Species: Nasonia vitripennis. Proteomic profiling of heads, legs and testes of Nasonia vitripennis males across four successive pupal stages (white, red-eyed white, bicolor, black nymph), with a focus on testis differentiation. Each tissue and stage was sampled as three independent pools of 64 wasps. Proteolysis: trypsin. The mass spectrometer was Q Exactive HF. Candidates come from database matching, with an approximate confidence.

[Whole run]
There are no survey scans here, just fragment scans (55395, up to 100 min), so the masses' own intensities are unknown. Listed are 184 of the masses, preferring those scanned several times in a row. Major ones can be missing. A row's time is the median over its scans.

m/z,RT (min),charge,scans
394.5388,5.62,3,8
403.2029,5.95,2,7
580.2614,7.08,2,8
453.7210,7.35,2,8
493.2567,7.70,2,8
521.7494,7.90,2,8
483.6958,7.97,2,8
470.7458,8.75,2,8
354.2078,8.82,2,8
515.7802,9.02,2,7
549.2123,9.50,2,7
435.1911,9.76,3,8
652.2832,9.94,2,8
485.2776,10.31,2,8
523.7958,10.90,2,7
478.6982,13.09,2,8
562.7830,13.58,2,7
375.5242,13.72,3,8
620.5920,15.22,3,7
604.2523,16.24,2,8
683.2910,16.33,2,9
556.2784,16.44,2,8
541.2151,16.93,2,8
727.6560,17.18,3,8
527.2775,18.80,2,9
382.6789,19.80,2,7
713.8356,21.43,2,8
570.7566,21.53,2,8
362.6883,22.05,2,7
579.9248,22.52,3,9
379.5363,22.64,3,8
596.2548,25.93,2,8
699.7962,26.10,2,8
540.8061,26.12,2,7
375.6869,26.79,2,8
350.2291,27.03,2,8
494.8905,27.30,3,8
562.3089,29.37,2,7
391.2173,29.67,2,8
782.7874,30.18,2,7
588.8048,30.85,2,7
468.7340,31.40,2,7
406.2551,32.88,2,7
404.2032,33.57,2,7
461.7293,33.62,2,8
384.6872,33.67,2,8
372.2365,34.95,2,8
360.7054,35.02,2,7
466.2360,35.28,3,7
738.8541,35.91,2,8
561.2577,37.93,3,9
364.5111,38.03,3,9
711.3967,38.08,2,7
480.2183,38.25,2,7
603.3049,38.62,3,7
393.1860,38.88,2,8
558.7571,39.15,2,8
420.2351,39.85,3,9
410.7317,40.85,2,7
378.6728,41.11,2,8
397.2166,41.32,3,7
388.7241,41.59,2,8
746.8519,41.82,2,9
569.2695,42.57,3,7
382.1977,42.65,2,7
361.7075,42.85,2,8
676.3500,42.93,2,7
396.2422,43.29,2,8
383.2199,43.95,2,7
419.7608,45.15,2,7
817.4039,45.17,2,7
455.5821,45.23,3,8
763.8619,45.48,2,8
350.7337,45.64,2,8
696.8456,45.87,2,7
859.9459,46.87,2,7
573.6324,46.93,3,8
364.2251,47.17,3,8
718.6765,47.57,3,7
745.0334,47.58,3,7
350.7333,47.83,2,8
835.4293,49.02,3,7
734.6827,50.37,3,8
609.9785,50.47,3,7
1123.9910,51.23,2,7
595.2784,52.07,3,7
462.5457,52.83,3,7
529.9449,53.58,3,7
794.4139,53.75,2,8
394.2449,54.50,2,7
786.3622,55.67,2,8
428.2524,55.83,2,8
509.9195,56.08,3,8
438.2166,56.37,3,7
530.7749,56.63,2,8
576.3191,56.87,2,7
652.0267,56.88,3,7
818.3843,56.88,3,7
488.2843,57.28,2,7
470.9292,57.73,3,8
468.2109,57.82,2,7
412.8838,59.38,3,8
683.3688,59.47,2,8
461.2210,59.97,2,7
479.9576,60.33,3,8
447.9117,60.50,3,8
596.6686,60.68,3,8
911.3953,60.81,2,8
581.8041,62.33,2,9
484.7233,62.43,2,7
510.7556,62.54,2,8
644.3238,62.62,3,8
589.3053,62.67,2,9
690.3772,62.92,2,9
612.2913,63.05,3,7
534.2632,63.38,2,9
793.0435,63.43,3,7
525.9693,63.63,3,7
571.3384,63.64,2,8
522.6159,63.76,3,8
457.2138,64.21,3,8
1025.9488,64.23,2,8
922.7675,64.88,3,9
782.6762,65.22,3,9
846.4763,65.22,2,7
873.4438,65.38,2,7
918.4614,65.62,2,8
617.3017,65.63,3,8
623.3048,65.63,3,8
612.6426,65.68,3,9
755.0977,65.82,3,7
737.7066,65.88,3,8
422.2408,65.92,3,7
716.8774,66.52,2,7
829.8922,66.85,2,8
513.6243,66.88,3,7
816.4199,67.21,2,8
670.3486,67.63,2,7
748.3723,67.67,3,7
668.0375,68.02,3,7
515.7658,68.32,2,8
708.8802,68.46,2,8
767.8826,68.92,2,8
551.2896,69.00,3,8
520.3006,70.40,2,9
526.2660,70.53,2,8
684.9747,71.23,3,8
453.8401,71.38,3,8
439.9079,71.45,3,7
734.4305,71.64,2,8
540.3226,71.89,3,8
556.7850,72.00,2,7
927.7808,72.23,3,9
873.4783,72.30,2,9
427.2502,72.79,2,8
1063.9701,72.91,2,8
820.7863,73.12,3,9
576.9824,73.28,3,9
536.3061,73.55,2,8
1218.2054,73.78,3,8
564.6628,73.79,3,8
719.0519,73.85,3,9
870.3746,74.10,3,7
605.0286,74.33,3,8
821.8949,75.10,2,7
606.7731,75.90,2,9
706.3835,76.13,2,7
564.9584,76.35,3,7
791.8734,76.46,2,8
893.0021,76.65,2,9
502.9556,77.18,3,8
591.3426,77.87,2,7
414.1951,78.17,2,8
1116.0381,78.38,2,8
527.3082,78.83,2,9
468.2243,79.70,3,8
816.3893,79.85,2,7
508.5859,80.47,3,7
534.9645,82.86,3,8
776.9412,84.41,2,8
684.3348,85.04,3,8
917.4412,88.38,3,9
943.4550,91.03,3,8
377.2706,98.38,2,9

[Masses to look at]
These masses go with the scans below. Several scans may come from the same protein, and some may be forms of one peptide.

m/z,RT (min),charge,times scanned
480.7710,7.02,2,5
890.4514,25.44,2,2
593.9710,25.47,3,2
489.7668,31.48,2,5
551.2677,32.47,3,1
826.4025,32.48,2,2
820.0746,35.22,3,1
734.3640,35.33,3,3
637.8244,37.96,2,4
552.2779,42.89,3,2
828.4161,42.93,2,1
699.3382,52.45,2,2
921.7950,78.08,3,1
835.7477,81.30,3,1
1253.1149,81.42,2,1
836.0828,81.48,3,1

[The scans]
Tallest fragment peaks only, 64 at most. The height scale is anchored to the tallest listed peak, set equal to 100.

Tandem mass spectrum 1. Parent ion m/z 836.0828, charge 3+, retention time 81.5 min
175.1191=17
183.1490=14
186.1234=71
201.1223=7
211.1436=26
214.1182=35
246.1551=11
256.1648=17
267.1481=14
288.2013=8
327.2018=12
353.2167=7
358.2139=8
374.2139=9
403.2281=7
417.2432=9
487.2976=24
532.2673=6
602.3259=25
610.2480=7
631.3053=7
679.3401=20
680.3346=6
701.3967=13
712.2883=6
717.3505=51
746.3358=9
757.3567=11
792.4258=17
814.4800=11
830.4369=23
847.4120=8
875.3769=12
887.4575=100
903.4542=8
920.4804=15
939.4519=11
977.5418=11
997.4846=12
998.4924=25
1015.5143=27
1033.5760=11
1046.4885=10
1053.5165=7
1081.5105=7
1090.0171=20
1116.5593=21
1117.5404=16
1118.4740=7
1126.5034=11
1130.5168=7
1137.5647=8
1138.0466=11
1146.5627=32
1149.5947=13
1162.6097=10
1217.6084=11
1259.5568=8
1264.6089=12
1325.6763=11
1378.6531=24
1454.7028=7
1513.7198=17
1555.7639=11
Best hit: NVLSVDGQHTEYEIQLFDELR selected as M+1 - high, 99%
Source protein: Uncharacterized protein (A0A7M7Q8T5)
Labelled peaks:
175.1191	y1
186.1234	a2
214.1182	b2
288.2013	y2
327.2018	b3
417.2432	y3
532.2673	y4
679.3401	y5
792.4258	y6
903.4542	y7-NH3
920.4804	y7
939.4519	y15^2+
1033.5760	y8
1046.4885	y17^2+
1081.5105	y18-NH3^2+
1090.0171	y18^2+
1137.5647	y19-H2O^2+
1138.0466	y19-NH3^2+
1146.5627	y19^2+
1162.6097	y9
1325.6763	y10
1454.7028	y11
1555.7639	y12

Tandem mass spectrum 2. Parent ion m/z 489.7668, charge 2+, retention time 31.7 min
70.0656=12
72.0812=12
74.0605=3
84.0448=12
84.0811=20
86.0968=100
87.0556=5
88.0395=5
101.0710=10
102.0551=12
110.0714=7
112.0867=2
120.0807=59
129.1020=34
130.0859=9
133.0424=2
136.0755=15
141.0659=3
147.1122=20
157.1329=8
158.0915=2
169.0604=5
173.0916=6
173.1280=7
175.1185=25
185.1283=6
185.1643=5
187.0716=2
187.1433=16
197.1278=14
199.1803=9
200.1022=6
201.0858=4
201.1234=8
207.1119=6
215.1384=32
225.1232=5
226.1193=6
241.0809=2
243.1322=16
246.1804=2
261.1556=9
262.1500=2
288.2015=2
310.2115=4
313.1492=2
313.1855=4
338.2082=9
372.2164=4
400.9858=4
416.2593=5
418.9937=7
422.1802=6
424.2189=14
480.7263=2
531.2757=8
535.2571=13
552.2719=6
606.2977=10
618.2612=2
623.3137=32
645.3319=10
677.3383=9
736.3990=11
Best hit: ELIAQYNK - high, 99%
Source protein: Uncharacterized protein (A0A7M7Q8T5)
Labelled peaks:
84.0448	E-H2O immonium
84.0811	K-NH3 immonium
86.0968	L/I immonium
87.0556	N immonium
101.0710	Q immonium
102.0551	a1
129.1020	y1-H2O
130.0859	y1-NH3
136.0755	Y immonium
147.1122	y1
157.1329	internal IA-CO
185.1283	internal IA
200.1022	internal AQ
215.1384	a2
225.1232	b2-H2O
243.1322	b2
261.1556	y2
313.1855	internal IAQ
338.2082	b3-H2O
424.2189	y3
535.2571	y4-NH3
552.2719	y4
623.3137	y5
736.3990	y6

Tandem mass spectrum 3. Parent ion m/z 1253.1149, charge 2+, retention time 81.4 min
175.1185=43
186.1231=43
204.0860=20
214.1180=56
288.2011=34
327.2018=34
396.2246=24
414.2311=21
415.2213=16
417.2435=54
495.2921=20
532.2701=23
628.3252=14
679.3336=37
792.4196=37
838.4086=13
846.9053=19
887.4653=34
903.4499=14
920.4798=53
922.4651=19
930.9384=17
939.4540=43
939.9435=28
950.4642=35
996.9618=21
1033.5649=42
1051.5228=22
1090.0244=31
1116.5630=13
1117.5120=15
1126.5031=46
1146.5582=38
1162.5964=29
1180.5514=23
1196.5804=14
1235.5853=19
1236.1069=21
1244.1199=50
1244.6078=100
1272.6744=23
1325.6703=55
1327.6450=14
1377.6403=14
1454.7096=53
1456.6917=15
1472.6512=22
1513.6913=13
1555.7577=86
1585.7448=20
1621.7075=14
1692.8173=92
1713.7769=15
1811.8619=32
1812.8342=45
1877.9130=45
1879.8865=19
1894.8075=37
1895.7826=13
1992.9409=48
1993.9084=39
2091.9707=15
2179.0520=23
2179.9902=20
Best hit: NVLSVDGQHTEYEIQLFDELR - high, 99%
Source protein: Uncharacterized protein (A0A7M7Q8T5)
Labelled peaks:
175.1185	y1
186.1231	a2
214.1180	b2
288.2011	y2
327.2018	b3
396.2246	b4-H2O
414.2311	b4
417.2435	y3
495.2921	b5-H2O
532.2701	y4
628.3252	b6
679.3336	y5
792.4196	y6
838.4086	y13-NH3^2+
846.9053	y13^2+
903.4499	y7-NH3
920.4798	y7
922.4651	a9
930.9384	y15-NH3^2+
939.4540	y15^2+
950.4642	b9
996.9618	y16^2+
1033.5649	y8
1051.5228	b10
1090.0244	y18^2+
1146.5582	y19^2+
1162.5964	y9
1180.5514	b11
1244.1199	precursor-H2O^2+
1244.6078	precursor-NH3^2+
1325.6703	y10
1454.7096	y11
1472.6512	b13
1555.7577	y12
1585.7448	b14
1692.8173	y13
1713.7769	b15
1877.9130	y15
1992.9409	y16
2091.9707	y17
2179.0520	y18
Probably co-isolated: GVVPLFGTDDEC[Carbamidomethyl]TTQGLDDLQAR (2+), giving y10 1116.5630, y12 1377.6403, y14 1621.7075, y17 1894.8075

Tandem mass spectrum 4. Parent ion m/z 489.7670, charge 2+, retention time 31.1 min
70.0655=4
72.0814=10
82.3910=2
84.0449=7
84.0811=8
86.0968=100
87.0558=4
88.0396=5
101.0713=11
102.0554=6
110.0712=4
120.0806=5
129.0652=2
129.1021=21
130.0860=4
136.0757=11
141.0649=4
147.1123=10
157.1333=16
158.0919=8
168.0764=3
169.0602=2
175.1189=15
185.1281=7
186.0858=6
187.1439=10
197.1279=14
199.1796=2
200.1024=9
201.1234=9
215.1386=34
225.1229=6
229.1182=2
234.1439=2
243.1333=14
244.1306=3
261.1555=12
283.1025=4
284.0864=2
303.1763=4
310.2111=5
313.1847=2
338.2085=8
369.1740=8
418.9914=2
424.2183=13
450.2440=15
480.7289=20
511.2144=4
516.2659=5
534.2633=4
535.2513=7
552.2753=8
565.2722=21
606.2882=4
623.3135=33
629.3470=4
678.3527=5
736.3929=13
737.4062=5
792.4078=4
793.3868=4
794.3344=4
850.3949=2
Same precursor as scan 2. Shared peaks include that scan's b2, y1, y2, y3, y4, y5 and y6.
Best hit: ELIAQYNK - high, 99%
Source protein: Uncharacterized protein (A0A7M7Q8T5)
Labelled peaks:
84.0449	E-H2O immonium
84.0811	K-NH3 immonium
86.0968	L/I immonium
87.0558	N immonium
101.0713	Q immonium
102.0554	a1
129.1021	y1-H2O
130.0860	y1-NH3
136.0757	Y immonium
147.1123	y1
157.1333	internal IA-CO
185.1281	internal IA
200.1024	internal AQ
215.1386	a2
225.1229	b2-H2O
243.1333	b2
244.1306	y2-NH3
261.1555	y2
313.1847	internal IAQ
338.2085	b3-H2O
424.2183	y3
534.2633	y4-H2O
535.2513	y4-NH3
552.2753	y4
606.2882	y5-NH3
623.3135	y5
736.3929	y6
Probably co-isolated: QGDIDFQR (2+), giving y1 175.1189, b2 186.0858, y2 303.1763, y3 450.2440, y4 565.2722, y5 678.3527, y6 793.3868

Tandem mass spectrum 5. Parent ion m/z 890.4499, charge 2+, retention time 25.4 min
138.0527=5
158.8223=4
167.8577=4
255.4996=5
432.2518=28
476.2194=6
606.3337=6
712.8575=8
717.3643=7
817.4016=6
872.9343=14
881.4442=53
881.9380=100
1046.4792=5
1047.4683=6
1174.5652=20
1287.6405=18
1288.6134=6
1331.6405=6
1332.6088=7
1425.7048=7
Best hit: QVQHLQQELEDERK - fairly high, 90%
Source protein: Uncharacterized protein (A0A7M7Q8T5)
Labelled peaks:
432.2518	y3
476.2194	b4-NH3
606.3337	b5
712.8575	y11^2+
717.3643	b6-NH3
817.4016	b13^2+
881.4442	precursor-H2O^2+
881.9380	precursor-NH3^2+
1174.5652	y9
1287.6405	y10
1331.6405	b11-NH3

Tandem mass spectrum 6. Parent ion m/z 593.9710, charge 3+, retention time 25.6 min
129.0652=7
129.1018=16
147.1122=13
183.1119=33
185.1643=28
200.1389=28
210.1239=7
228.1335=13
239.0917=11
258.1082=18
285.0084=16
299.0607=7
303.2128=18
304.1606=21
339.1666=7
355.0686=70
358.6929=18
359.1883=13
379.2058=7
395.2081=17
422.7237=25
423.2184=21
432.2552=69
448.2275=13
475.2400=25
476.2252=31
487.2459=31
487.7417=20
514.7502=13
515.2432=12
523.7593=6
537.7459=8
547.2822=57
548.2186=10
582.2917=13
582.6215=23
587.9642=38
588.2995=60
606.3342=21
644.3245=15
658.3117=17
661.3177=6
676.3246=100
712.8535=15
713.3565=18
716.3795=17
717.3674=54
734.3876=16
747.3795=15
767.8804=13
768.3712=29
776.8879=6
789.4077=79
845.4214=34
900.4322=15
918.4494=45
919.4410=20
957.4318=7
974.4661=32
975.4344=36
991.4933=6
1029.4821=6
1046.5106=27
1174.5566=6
The same neutral mass as scan 5, in a different charge state and at about the same time. Recurring here: that scan's b5, y3, y9 and y11^2+.
Best hit: QVQHLQQELEDERK - high, 99%
Source protein: Uncharacterized protein (A0A7M7Q8T5)
Labelled peaks:
129.1018	y1-H2O
147.1122	y1
200.1389	a2
210.1239	b2-H2O
228.1335	b2
258.1082	internal QE
303.2128	y2
339.1666	b3-NH3
358.6929	b6-H2O^2+
359.1883	b6-NH3^2+
379.2058	internal QHL
395.2081	y6^2+
422.7237	b7-H2O^2+
423.2184	b7-NH3^2+
432.2552	y3
475.2400	b4-H2O
476.2252	b4-NH3
487.2459	b8-H2O^2+
487.7417	b8-NH3^2+
514.7502	y8-H2O^2+
515.2432	y8-NH3^2+
523.7593	y8^2+
547.2822	y4
587.9642	precursor-H2O^3+
588.2995	precursor-NH3^3+
606.3342	b5
644.3245	y10^2+
658.3117	y5-H2O
676.3246	y5
712.8535	y11^2+
713.3565	y11^2+ 13C
716.3795	b6-H2O
717.3674	b6-NH3
734.3876	b6
767.8804	y12-H2O^2+
768.3712	y12-NH3^2+
776.8879	y12^2+
789.4077	y6
845.4214	b7-NH3
900.4322	y7-H2O
918.4494	y7
974.4661	b8-NH3
991.4933	b8
1029.4821	y8-NH3
1046.5106	y8
1174.5566	y9

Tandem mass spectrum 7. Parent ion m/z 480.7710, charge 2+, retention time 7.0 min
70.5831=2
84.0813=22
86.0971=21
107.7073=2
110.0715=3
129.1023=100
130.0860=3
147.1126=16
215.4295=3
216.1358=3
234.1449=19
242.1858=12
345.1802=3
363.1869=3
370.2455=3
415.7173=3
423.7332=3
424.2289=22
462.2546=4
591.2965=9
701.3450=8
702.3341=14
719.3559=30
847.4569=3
Best hit: LKQEVESK - high, 99%
Source protein: Uncharacterized protein (A0A7M7Q8T5)
Labelled peaks:
84.0813	K-NH3 immonium
86.0971	L/I immonium
129.1023	y1-H2O
130.0860	y1-NH3
147.1126	y1
216.1358	y2-H2O
234.1449	y2
242.1858	b2
345.1802	y3-H2O
363.1869	y3
370.2455	b3
415.7173	y7-NH3^2+
424.2289	y7^2+
462.2546	y4
591.2965	y5
701.3450	y6-H2O
702.3341	y6-NH3
719.3559	y6
847.4569	y7

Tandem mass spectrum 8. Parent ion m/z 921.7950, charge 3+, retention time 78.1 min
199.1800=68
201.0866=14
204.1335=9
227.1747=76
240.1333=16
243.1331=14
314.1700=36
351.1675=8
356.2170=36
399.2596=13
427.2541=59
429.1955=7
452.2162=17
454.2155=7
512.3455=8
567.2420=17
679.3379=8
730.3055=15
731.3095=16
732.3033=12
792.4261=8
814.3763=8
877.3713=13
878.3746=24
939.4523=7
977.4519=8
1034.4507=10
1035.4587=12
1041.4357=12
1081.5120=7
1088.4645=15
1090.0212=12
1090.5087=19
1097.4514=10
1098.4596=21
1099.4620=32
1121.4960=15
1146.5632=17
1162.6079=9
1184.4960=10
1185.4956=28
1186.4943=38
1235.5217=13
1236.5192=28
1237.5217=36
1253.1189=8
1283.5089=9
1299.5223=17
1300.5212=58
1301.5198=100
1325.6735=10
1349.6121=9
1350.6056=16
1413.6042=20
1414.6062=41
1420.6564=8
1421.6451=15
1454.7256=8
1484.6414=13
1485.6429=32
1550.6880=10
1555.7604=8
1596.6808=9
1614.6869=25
Best hit: EKNVLSVDGQHTEYEIQLFDELR selected as M+1 - fairly high, 90%
Source protein: Uncharacterized protein (A0A7M7Q8T5)
Labelled peaks:
240.1333	b2-H2O
679.3379	y5
792.4261	y6
939.4523	y15^2+
977.4519	b17-NH3^2+
1081.5120	y18-NH3^2+
1090.0212	y18^2+
1146.5632	y19^2+
1162.6079	y9
1253.1189	y21^2+
1325.6735	y10
1420.6564	b13-NH3
1454.7256	y11
1555.7604	y12

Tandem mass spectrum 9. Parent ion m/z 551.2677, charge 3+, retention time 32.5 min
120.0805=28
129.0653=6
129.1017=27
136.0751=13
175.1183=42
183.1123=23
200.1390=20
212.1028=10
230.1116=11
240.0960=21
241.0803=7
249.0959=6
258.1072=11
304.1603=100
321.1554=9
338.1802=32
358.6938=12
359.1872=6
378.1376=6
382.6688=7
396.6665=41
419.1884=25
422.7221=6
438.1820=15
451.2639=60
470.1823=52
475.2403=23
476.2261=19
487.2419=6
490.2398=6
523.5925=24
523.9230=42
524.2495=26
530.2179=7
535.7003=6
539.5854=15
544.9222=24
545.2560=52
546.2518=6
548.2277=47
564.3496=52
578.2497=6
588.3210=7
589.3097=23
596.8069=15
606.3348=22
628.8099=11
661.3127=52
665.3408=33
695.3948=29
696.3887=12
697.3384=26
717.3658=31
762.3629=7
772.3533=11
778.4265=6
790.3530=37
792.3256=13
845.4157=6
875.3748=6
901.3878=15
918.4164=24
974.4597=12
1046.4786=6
Compared with scan 6, the neutral mass is about 128.11 Da lighter. Shared peaks include that scan's b5. Moved by the same mass: scan 6's y5 to 548.2277 (y4 here), y6 to 661.3127 (y5 here), y7 to 790.3530 (y6 here), y8 to 918.4164 (y7 here).
Best hit: QVQHLQQELEDER - fairly high, 90%
Source protein: Uncharacterized protein (A0A7M7Q8T5)
Labelled peaks:
175.1183	y1
200.1390	a2
230.1116	internal QE-CO
240.0960	internal QE-H2O
258.1072	internal QE
304.1603	y2
338.1802	b3-H2O
358.6938	b6-H2O^2+
359.1872	b6-NH3^2+
419.1884	y3
422.7221	b7-H2O^2+
475.2403	b4-H2O
476.2261	b4-NH3
487.2419	b8-H2O^2+
530.2179	y4-H2O
548.2277	y4
588.3210	b5-H2O
589.3097	b5-NH3
606.3348	b5
661.3127	y5
717.3658	b6-NH3
762.3629	y12^2+
772.3533	y6-H2O
790.3530	y6
845.4157	b7-NH3
901.3878	y7-NH3
918.4164	y7
974.4597	b8-NH3
1046.4786	y8

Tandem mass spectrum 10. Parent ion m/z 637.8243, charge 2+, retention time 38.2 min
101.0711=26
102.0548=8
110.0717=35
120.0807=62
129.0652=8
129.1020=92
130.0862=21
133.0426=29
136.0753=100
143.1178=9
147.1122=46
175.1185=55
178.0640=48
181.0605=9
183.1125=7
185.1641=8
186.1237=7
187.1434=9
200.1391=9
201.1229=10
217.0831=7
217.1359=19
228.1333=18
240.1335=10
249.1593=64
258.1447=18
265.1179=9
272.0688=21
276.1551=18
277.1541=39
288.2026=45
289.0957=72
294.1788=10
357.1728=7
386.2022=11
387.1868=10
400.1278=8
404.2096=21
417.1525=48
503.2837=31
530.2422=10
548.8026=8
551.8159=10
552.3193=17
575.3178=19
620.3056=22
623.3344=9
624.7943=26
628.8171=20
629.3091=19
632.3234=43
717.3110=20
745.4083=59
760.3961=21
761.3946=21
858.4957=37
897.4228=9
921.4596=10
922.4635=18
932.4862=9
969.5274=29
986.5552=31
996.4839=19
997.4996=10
Best hit: C[Carbamidomethyl]QQLLEVQEK - high, 99%
Source protein: Uncharacterized protein (A0A7M7Q8T5)
Labelled peaks:
101.0711	Q immonium
102.0548	E immonium
129.1020	y1-H2O
130.0862	y1-NH3
133.0426	a1
147.1122	y1
258.1447	y2-H2O
272.0688	b2-NH3
276.1551	y2
289.0957	b2
386.2022	y3-H2O
387.1868	y3-NH3
400.1278	b3-NH3
404.2096	y3
417.1525	b3
503.2837	y4
530.2422	b4
548.8026	y9-H2O^2+
628.8171	precursor-H2O^2+
629.3091	precursor-NH3^2+
632.3234	y5
745.4083	y6
858.4957	y7
969.5274	y8-NH3
986.5552	y8

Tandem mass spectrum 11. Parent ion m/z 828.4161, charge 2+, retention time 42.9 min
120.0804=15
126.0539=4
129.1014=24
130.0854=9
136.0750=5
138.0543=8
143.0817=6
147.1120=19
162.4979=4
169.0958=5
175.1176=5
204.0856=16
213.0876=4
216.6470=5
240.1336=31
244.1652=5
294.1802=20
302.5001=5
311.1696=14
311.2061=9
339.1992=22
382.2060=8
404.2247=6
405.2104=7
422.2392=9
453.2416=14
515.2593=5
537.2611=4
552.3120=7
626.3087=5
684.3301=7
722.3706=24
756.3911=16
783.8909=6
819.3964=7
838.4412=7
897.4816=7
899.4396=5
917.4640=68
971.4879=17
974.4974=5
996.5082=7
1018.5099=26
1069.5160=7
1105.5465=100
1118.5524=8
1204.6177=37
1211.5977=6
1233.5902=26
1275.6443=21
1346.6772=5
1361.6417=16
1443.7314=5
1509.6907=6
Best hit: TRQELQSQFDQFK selected as M+1 - high, 99%
Source protein: Uncharacterized protein (A0A7M7Q8T5)
Labelled peaks:
120.0804	F immonium
129.1014	y1-H2O
130.0854	y1-NH3
147.1120	y1
294.1802	y2
404.2247	y3-H2O
405.2104	y3-NH3
422.2392	y3
515.2593	b4
537.2611	y4
626.3087	y10-H2O^2+
684.3301	y5
756.3911	b6
819.3964	precursor-NH3^2+
899.4396	y7
971.4879	b8
1118.5524	b9
1233.5902	b10
1361.6417	b11

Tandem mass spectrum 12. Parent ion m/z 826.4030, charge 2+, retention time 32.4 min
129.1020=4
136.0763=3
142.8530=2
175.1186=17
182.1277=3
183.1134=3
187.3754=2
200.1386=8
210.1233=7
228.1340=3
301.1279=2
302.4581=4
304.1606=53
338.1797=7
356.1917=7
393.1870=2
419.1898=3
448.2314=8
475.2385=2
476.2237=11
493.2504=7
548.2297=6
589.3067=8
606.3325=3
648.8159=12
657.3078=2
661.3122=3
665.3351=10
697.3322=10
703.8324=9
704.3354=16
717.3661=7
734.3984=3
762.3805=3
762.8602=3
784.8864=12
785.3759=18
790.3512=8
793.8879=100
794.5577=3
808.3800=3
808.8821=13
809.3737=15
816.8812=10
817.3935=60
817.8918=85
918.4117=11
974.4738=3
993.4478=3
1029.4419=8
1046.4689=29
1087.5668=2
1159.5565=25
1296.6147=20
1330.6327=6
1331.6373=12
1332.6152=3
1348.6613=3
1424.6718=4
Same neutral mass as scan 9, at another charge and at about the same time. The peaks in common include scan 9's y2, y3, y4, y5, y6, y7, y8 and y12^2+.
Best hit: QVQHLQQELEDER - high, 99%
Source protein: Uncharacterized protein (A0A7M7Q8T5)
Labelled peaks:
175.1186	y1
200.1386	a2
210.1233	b2-H2O
228.1340	b2
304.1606	y2
338.1797	b3-H2O
356.1917	b3
419.1898	y3
475.2385	b4-H2O
476.2237	b4-NH3
493.2504	b4
548.2297	y4
589.3067	b5-NH3
606.3325	b5
648.8159	y10^2+
661.3122	y5
703.8324	y11-H2O^2+
704.3354	y11-NH3^2+
717.3661	b6-NH3
734.3984	b6
762.3805	y12^2+
790.3512	y6
817.3935	precursor-H2O^2+
817.8918	precursor-NH3^2+
918.4117	y7
974.4738	b8-NH3
1029.4419	y8-NH3
1046.4689	y8
1159.5565	y9
1296.6147	y10
1330.6327	b11-H2O
1348.6613	b11
1424.6718	y11

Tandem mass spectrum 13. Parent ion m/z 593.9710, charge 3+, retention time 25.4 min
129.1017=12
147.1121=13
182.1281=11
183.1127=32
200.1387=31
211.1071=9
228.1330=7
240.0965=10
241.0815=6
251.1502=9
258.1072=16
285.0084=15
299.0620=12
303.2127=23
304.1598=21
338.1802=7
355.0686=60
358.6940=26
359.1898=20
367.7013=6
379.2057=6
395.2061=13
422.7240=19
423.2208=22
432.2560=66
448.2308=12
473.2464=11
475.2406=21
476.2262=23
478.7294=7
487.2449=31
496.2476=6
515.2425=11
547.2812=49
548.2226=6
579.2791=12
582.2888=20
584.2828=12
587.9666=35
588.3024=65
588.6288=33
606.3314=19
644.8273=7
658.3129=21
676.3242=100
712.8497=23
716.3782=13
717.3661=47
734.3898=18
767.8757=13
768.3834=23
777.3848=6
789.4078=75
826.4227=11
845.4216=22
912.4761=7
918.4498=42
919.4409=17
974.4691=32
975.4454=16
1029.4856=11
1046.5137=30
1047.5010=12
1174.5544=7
Same precursor as scan 6 and at about the same time. Recurring here: that scan's y4, y5, y6, y6^2+, y7, y8, y9 and y11^2+.
Best hit: QVQHLQQELEDERK - high, 99%
Source protein: Uncharacterized protein (A0A7M7Q8T5)
Labelled peaks:
129.1017	y1-H2O
147.1121	y1
200.1387	a2
211.1071	b2-NH3
228.1330	b2
240.0965	internal QE-H2O
251.1502	internal HL
258.1072	internal QE
303.2127	y2
338.1802	b3-H2O
358.6940	b6-H2O^2+
359.1898	b6-NH3^2+
367.7013	b6^2+
379.2057	internal QHL
395.2061	y6^2+
422.7240	b7-H2O^2+
423.2208	b7-NH3^2+
432.2560	y3
475.2406	b4-H2O
476.2262	b4-NH3
487.2449	b8-H2O^2+
496.2476	b8^2+
515.2425	y8-NH3^2+
547.2812	y4
579.2791	y9-NH3^2+
587.9666	precursor-H2O^3+
588.3024	precursor-NH3^3+
606.3314	b5
658.3129	y5-H2O
676.3242	y5
712.8497	y11^2+
716.3782	b6-H2O
717.3661	b6-NH3
734.3898	b6
767.8757	y12-H2O^2+
768.3834	y12-NH3^2+
789.4078	y6
826.4227	y13^2+
845.4216	b7-NH3
918.4498	y7
974.4691	b8-NH3
1029.4856	y8-NH3
1046.5137	y8
1174.5544	y9

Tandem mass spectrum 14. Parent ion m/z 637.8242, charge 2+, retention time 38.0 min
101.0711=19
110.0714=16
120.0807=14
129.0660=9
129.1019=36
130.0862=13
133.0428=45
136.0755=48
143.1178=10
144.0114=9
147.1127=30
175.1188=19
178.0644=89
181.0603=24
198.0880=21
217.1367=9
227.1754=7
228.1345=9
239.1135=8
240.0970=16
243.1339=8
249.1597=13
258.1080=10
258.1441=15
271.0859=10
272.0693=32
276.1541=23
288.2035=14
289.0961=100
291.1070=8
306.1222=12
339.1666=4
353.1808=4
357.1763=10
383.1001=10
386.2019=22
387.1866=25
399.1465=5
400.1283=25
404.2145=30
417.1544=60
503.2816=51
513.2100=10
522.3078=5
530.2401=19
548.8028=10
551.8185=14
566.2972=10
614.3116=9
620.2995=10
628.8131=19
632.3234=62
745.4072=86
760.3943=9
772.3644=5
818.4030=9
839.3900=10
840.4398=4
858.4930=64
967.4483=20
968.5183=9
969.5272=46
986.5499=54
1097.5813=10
Same precursor as scan 10 and at about the same time. Shared peaks include scan 10's y1, y2, y3, y4, y5, y6, y7 and y8.
Best hit: C[Carbamidomethyl]QQLLEVQEK - high, 99%
Source protein: Uncharacterized protein (A0A7M7Q8T5)
Labelled peaks:
101.0711	Q immonium
129.1019	y1-H2O
130.0862	y1-NH3
133.0428	a1
147.1127	y1
227.1754	internal LL
228.1345	internal VQ
240.0970	internal QE-H2O
243.1339	internal LE
258.1080	internal QE
258.1441	y2-H2O
271.0859	b2-H2O
272.0693	b2-NH3
276.1541	y2
289.0961	b2
339.1666	internal EVQ-H2O
357.1763	internal EVQ
386.2019	y3-H2O
387.1866	y3-NH3
399.1465	b3-H2O
400.1283	b3-NH3
404.2145	y3
417.1544	b3
503.2816	y4
513.2100	b4-NH3
530.2401	b4
548.8028	y9-H2O^2+
614.3116	y5-H2O
628.8131	precursor-H2O^2+
632.3234	y5
745.4072	y6
772.3644	b6
858.4930	y7
969.5272	y8-NH3
986.5499	y8
1097.5813	y9-NH3

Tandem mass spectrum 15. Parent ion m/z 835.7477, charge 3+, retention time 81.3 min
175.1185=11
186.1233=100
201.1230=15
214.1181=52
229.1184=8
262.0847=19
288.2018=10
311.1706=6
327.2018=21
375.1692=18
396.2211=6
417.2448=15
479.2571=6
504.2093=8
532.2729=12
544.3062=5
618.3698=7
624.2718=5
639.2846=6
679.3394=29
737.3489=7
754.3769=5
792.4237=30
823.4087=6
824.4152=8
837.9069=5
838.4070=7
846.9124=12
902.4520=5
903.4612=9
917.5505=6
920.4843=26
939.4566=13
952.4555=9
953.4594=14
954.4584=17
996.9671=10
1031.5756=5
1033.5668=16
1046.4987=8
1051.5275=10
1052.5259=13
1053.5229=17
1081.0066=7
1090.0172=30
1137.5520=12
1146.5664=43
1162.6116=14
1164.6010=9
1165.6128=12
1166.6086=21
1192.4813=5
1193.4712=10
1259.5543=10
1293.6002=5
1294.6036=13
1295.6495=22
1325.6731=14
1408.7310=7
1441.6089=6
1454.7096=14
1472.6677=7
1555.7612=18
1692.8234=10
The same neutral mass as scan 3, in a different charge state and at about the same time. Shared peaks include that scan's y11, y12, y13, y13^2+, y15^2+, y16^2+, y18^2+ and y19^2+.
Best hit: NVLSVDGQHTEYEIQLFDELR - high, 99%
Source protein: Uncharacterized protein (A0A7M7Q8T5)
Labelled peaks:
175.1185	y1
186.1233	a2
201.1230	internal LS
214.1181	b2
288.2018	y2
327.2018	b3
396.2211	b4-H2O
417.2448	y3
532.2729	y4
679.3394	y5
792.4237	y6
837.9069	y13-H2O^2+
838.4070	y13-NH3^2+
846.9124	y13^2+
903.4612	y7-NH3
920.4843	y7
939.4566	y15^2+
996.9671	y16^2+
1033.5668	y8
1046.4987	y17^2+
1081.0066	y18-H2O^2+
1090.0172	y18^2+
1137.5520	y19-H2O^2+
1146.5664	y19^2+
1162.6116	y9
1325.6731	y10
1454.7096	y11
1472.6677	b13
1555.7612	y12
1692.8234	y13
Probably co-isolated: M[Oxidation]NLELVEALC[Carbamidomethyl]GFQK (2+), giving b2 262.0847, b3 375.1692, y4 479.2571, b4 504.2093, y7 823.4087, y8 952.4555, y9 1051.5275, y10 1164.6010

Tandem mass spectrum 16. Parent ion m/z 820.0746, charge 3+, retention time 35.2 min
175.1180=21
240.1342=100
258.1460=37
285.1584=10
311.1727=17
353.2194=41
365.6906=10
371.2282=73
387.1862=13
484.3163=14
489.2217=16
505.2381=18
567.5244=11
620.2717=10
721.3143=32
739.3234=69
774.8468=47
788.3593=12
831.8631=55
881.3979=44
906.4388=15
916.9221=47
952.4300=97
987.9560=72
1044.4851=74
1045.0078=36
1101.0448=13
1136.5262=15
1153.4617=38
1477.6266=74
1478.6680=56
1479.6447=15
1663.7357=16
Best hit: EKILAAAVNAPEDETGKTDENSR - high, 99%
Source protein: Uncharacterized protein (A0A7M7Q8T5)
Labelled peaks:
175.1180	y1
240.1342	b2-H2O
258.1460	b2
285.1584	internal AVN
353.2194	b3-H2O
371.2282	b3
484.3163	b4
505.2381	y4
620.2717	y5
721.3143	y6
739.3234	y13^2+
774.8468	y14^2+
831.8631	y15^2+
881.3979	y16^2+
906.4388	y8
916.9221	y17^2+
952.4300	y18^2+
987.9560	y19^2+
1044.4851	y20^2+
1101.0448	y21^2+
1136.5262	y10
1477.6266	y13

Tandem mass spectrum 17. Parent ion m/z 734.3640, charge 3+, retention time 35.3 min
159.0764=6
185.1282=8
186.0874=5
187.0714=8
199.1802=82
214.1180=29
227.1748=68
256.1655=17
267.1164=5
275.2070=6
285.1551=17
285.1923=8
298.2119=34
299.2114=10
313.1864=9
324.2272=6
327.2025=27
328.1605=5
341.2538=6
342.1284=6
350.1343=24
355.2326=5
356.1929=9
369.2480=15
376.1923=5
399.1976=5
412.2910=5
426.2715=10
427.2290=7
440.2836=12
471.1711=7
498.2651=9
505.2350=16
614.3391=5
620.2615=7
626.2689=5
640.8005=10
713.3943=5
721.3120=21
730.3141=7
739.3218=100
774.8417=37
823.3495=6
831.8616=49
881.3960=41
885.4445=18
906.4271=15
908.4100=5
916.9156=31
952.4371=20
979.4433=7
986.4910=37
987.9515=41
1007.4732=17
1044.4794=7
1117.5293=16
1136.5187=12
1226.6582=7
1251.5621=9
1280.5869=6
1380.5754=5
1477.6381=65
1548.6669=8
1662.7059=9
Compared with scan 16, this peptide measures about 257.13 Da lighter. Shared peaks include that scan's y13, y13^2+, y14^2+, y15^2+, y16^2+, y17^2+, y18^2+ and y19^2+.
Best hit: ILAAAVNAPEDETGKTDENSR - high, 99%
Source protein: Uncharacterized protein (A0A7M7Q8T5)
Labelled peaks:
159.0764	internal TG
185.1282	internal LA
186.0874	internal NA
199.1802	a2
214.1180	internal VN
227.1748	b2
256.1655	internal LAA
285.1551	internal AVN
298.2119	b3
313.1864	internal AAAV
327.2025	internal LAAA
341.2538	a4
342.1284	internal PED
356.1929	internal AAVN
369.2480	b4
376.1923	y3
412.2910	a5
440.2836	b5
471.1711	internal PEDE
505.2350	y4
620.2615	y5
626.2689	y11^2+
721.3120	y6
730.3141	y13-H2O^2+
739.3218	y13^2+
774.8417	y14^2+
823.3495	y15-NH3^2+
831.8616	y15^2+
881.3960	y16^2+
906.4271	y8
908.4100	y17-NH3^2+
916.9156	y17^2+
952.4371	y18^2+
979.4433	y19-NH3^2+
987.9515	y19^2+
1007.4732	y9
1136.5187	y10
1380.5754	y12
1477.6381	y13
1548.6669	y14
1662.7059	y15
Probably co-isolated: GEYMTGDQFYKK (2+), giving b2 187.0714, y2 275.2070, b3 350.1343, y5 713.3943, y7 885.4445, y8 986.4910, y9 1117.5293, y10 1280.5869

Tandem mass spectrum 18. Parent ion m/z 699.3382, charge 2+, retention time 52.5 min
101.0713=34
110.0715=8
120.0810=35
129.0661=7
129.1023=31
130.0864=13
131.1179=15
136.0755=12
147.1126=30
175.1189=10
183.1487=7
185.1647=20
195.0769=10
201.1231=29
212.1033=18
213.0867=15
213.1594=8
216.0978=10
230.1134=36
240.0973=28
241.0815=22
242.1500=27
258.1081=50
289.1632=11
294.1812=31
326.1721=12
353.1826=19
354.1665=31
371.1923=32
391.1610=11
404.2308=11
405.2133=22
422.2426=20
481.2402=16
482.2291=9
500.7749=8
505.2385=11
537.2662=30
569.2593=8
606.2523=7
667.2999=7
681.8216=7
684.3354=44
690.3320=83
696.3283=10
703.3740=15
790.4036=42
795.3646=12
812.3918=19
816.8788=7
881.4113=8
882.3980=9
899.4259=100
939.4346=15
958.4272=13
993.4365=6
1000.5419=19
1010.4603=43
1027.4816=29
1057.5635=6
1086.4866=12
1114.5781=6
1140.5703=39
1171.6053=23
Best hit: QELQSQFDQFK - high, 99%
Source protein: Uncharacterized protein (A0A7M7Q8T5)
Labelled peaks:
101.0713	a1
120.0810	F immonium
129.1023	y1-H2O
130.0864	y1-NH3
147.1126	y1
216.0978	internal QS
230.1134	a2
240.0973	b2-H2O
241.0815	b2-NH3
242.1500	internal LQ
258.1081	b2
294.1812	y2
353.1826	b3-H2O
354.1665	b3-NH3
371.1923	b3
391.1610	internal QFD
404.2308	y3-H2O
405.2133	y3-NH3
422.2426	y3
481.2402	b4-H2O
482.2291	b4-NH3
505.2385	y8-H2O^2+
537.2662	y4
569.2593	b5-NH3
684.3354	y5
690.3320	precursor-H2O^2+
696.3283	b6-H2O
795.3646	y6-NH3
812.3918	y6
881.4113	y7-H2O
882.3980	y7-NH3
899.4259	y7
958.4272	b8-H2O
1010.4603	y8-NH3
1027.4816	y8
1086.4866	b9-H2O
1140.5703	y9

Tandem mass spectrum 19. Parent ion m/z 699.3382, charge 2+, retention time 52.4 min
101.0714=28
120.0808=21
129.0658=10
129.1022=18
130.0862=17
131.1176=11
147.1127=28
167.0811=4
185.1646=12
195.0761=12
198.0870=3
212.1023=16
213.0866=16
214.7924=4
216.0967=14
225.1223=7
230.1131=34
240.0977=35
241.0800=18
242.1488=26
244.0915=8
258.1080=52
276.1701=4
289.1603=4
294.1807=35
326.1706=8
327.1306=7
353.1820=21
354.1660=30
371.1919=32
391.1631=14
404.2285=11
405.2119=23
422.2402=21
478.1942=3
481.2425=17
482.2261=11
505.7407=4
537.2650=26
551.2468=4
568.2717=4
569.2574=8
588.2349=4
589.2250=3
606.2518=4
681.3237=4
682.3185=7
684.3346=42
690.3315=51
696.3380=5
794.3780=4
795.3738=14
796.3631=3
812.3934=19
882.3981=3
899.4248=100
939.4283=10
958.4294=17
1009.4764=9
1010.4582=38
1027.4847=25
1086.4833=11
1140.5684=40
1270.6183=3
Same precursor as scan 18 and at about the same time. Recurring here: that scan's y2, y3, y4, y5, y6, y7, y8 and y9.
Best hit: QELQSQFDQFK - high, 99%
Source protein: Uncharacterized protein (A0A7M7Q8T5)
Labelled peaks:
101.0714	a1
120.0808	F immonium
129.1022	y1-H2O
130.0862	y1-NH3
147.1127	y1
198.0870	internal QS-H2O
216.0967	internal QS
230.1131	a2
240.0977	b2-H2O
241.0800	b2-NH3
242.1488	internal LQ
244.0915	internal DQ
258.1080	b2
276.1701	y2-H2O
294.1807	y2
353.1820	b3-H2O
354.1660	b3-NH3
371.1919	b3
391.1631	internal QFD
404.2285	y3-H2O
405.2119	y3-NH3
422.2402	y3
478.1942	internal SQFD
481.2425	b4-H2O
482.2261	b4-NH3
537.2650	y4
568.2717	b5-H2O
569.2574	b5-NH3
684.3346	y5
690.3315	precursor-H2O^2+
794.3780	y6-H2O
795.3738	y6-NH3
812.3934	y6
882.3981	y7-NH3
899.4248	y7
958.4294	b8-H2O
1009.4764	y8-H2O
1010.4582	y8-NH3
1027.4847	y8
1086.4833	b9-H2O
1140.5684	y9

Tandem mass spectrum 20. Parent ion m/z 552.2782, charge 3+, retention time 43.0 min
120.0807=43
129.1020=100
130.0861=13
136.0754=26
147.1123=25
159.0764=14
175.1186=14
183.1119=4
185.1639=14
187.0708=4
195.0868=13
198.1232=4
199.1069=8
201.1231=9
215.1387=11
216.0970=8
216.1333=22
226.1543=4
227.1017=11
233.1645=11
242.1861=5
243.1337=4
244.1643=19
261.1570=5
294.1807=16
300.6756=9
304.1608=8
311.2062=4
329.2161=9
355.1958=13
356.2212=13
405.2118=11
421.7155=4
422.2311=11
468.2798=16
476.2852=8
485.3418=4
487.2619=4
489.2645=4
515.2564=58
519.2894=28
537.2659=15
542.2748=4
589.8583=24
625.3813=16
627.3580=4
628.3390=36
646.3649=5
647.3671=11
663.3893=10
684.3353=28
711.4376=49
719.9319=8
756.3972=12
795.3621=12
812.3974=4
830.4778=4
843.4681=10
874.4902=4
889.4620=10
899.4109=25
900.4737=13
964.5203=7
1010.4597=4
Relative to scan 18, this peptide measures about 257.15 Da heavier. Recurring here: that scan's y1, y2, y4, y5 and y6. Shifted by that mass: that scan's b2 to 515.2564 (b4 here), b3 to 628.3390 (b5 here).
Best hit: TRQELQSQFDQFK - high, 99%
Source protein: Uncharacterized protein (A0A7M7Q8T5)
Labelled peaks:
120.0807	F immonium
129.1020	y1-H2O
130.0861	y1-NH3
147.1123	y1
294.1807	y2
405.2118	y3-NH3
487.2619	a4
515.2564	b4
537.2659	y4
628.3390	b5
684.3353	y5
756.3972	b6
795.3621	y6-NH3
812.3974	y6
1010.4597	y8-NH3
Probably co-isolated: SKLFPEKLPELKPK (3+), giving b2 216.1333, y2 244.1643, b3 329.2161, b4 476.2852, y4 485.3418, y6 711.4376, b7 830.4778

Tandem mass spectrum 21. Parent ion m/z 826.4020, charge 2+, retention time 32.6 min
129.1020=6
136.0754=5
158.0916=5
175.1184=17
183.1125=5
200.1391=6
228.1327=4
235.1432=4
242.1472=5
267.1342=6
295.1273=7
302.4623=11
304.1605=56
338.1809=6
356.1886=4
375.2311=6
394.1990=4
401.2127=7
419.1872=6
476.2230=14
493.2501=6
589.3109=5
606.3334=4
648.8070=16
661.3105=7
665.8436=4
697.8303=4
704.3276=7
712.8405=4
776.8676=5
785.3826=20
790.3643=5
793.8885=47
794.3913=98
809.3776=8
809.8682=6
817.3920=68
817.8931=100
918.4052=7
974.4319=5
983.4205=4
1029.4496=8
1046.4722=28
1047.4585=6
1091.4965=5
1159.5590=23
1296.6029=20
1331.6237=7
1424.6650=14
The same precursor as scan 12 and at about the same time. Recurring here: scan 12's y5, y6, y7, y8, y9, y10, y10^2+ and y11.
Best hit: QVQHLQQELEDER - high, 99%
Source protein: Uncharacterized protein (A0A7M7Q8T5)
Labelled peaks:
158.0916	y1-NH3
175.1184	y1
200.1391	a2
228.1327	b2
242.1472	internal LQ
304.1605	y2
338.1809	b3-H2O
356.1886	b3
419.1872	y3
476.2230	b4-NH3
493.2501	b4
589.3109	b5-NH3
606.3334	b5
648.8070	y10^2+
661.3105	y5
704.3276	y11-NH3^2+
712.8405	y11^2+
790.3643	y6
817.3920	precursor-H2O^2+
817.8931	precursor-NH3^2+
918.4052	y7
1029.4496	y8-NH3
1046.4722	y8
1159.5590	y9
1296.6029	y10
1331.6237	b11-NH3
1424.6650	y11

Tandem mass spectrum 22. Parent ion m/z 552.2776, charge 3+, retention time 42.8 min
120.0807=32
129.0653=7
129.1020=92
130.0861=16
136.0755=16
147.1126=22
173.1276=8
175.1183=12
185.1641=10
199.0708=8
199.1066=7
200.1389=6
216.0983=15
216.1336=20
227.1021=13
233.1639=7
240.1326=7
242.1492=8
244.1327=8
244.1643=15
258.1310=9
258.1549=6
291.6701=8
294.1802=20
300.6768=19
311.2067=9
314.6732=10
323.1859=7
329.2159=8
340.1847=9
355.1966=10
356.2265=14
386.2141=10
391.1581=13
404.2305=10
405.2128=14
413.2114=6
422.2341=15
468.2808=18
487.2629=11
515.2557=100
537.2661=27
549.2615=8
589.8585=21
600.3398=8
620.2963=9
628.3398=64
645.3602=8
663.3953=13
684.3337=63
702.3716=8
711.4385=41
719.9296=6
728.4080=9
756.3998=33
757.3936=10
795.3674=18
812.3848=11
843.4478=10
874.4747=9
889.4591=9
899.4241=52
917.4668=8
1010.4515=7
The same precursor as scan 20 and at about the same time. The peaks in common include scan 20's b4, b5, b6, y1, y2, y4, y5 and y6.
Best hit: TRQELQSQFDQFK - high, 99%
Source protein: Uncharacterized protein (A0A7M7Q8T5)
Labelled peaks:
120.0807	F immonium
129.1020	y1-H2O
130.0861	y1-NH3
147.1126	y1
216.0983	internal QS
242.1492	internal LQ
258.1310	b4^2+
258.1549	b2
294.1802	y2
314.6732	b5^2+
386.2141	b3
391.1581	internal QFD
404.2305	y3-H2O
405.2128	y3-NH3
413.2114	b7-H2O^2+
422.2341	y3
487.2629	a4
515.2557	b4
537.2661	y4
628.3398	b5
684.3337	y5
728.4080	a6
756.3998	b6
795.3674	y6-NH3
812.3848	y6
899.4241	y7
1010.4515	y8-NH3

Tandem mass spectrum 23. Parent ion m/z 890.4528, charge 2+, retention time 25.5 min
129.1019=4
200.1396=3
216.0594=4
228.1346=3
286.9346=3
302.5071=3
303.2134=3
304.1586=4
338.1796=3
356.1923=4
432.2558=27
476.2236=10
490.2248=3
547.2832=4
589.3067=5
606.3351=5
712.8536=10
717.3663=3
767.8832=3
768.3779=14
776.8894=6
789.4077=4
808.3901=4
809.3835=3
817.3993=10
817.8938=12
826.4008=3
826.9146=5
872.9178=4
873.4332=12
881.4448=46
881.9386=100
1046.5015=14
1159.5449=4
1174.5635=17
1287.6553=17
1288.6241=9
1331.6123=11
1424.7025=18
The same neutral mass as scan 6, in a different charge state and at about the same time. Recurring here: scan 6's y2, y3, y4, y6, y8, y9, y11^2+ and y12^2+.
Best hit: QVQHLQQELEDERK - high, 99%
Source protein: Uncharacterized protein (A0A7M7Q8T5)
Labelled peaks:
129.1019	y1-H2O
200.1396	a2
228.1346	b2
303.2134	y2
338.1796	b3-H2O
356.1923	b3
432.2558	y3
476.2236	b4-NH3
547.2832	y4
589.3067	b5-NH3
606.3351	b5
712.8536	y11^2+
717.3663	b6-NH3
767.8832	y12-H2O^2+
768.3779	y12-NH3^2+
776.8894	y12^2+
789.4077	y6
808.3901	b13-H2O^2+
817.3993	b13^2+
817.8938	b13^2+ 13C
881.4448	precursor-H2O^2+
881.9386	precursor-NH3^2+
1046.5015	y8
1174.5635	y9
1287.6553	y10
1331.6123	b11-NH3
1424.7025	y11

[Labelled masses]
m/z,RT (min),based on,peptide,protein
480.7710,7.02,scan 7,LKQEVESK,Uncharacterized protein (A0A7M7Q8T5)
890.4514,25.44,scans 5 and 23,QVQHLQQELEDERK,Uncharacterized protein (A0A7M7Q8T5)
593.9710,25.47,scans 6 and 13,QVQHLQQELEDERK,Uncharacterized protein (A0A7M7Q8T5)
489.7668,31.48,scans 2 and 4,ELIAQYNK,Uncharacterized protein (A0A7M7Q8T5)
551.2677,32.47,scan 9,QVQHLQQELEDER,Uncharacterized protein (A0A7M7Q8T5)
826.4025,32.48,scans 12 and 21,QVQHLQQELEDER,Uncharacterized protein (A0A7M7Q8T5)
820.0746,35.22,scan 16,EKILAAAVNAPEDETGKTDENSR,Uncharacterized protein (A0A7M7Q8T5)
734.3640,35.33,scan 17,ILAAAVNAPEDETGKTDENSR,Uncharacterized protein (A0A7M7Q8T5)
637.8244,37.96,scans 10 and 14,C[Carbamidomethyl]QQLLEVQEK,Uncharacterized protein (A0A7M7Q8T5)
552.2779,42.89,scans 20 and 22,TRQELQSQFDQFK,Uncharacterized protein (A0A7M7Q8T5)
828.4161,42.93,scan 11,TRQELQSQFDQFK selected as M+1,Uncharacterized protein (A0A7M7Q8T5)
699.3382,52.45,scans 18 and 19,QELQSQFDQFK,Uncharacterized protein (A0A7M7Q8T5)
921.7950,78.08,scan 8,EKNVLSVDGQHTEYEIQLFDELR selected as M+1,Uncharacterized protein (A0A7M7Q8T5)
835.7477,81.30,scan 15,NVLSVDGQHTEYEIQLFDELR,Uncharacterized protein (A0A7M7Q8T5)
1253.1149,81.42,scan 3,NVLSVDGQHTEYEIQLFDELR,Uncharacterized protein (A0A7M7Q8T5)
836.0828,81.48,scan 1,NVLSVDGQHTEYEIQLFDELR selected as M+1,Uncharacterized protein (A0A7M7Q8T5)

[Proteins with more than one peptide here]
- Scans 1, 2, 3, 4, 5, 6, 7, 8, 9, 10, 11, 12, 13, 14, 15, 16, 17, 18, 19, 20, 21, 22 and 23: 11 peptides of Uncharacterized protein (A0A7M7Q8T5). These scans cover residues 315-322, 328-362, 372-404 and 425-447 of its 668 residues.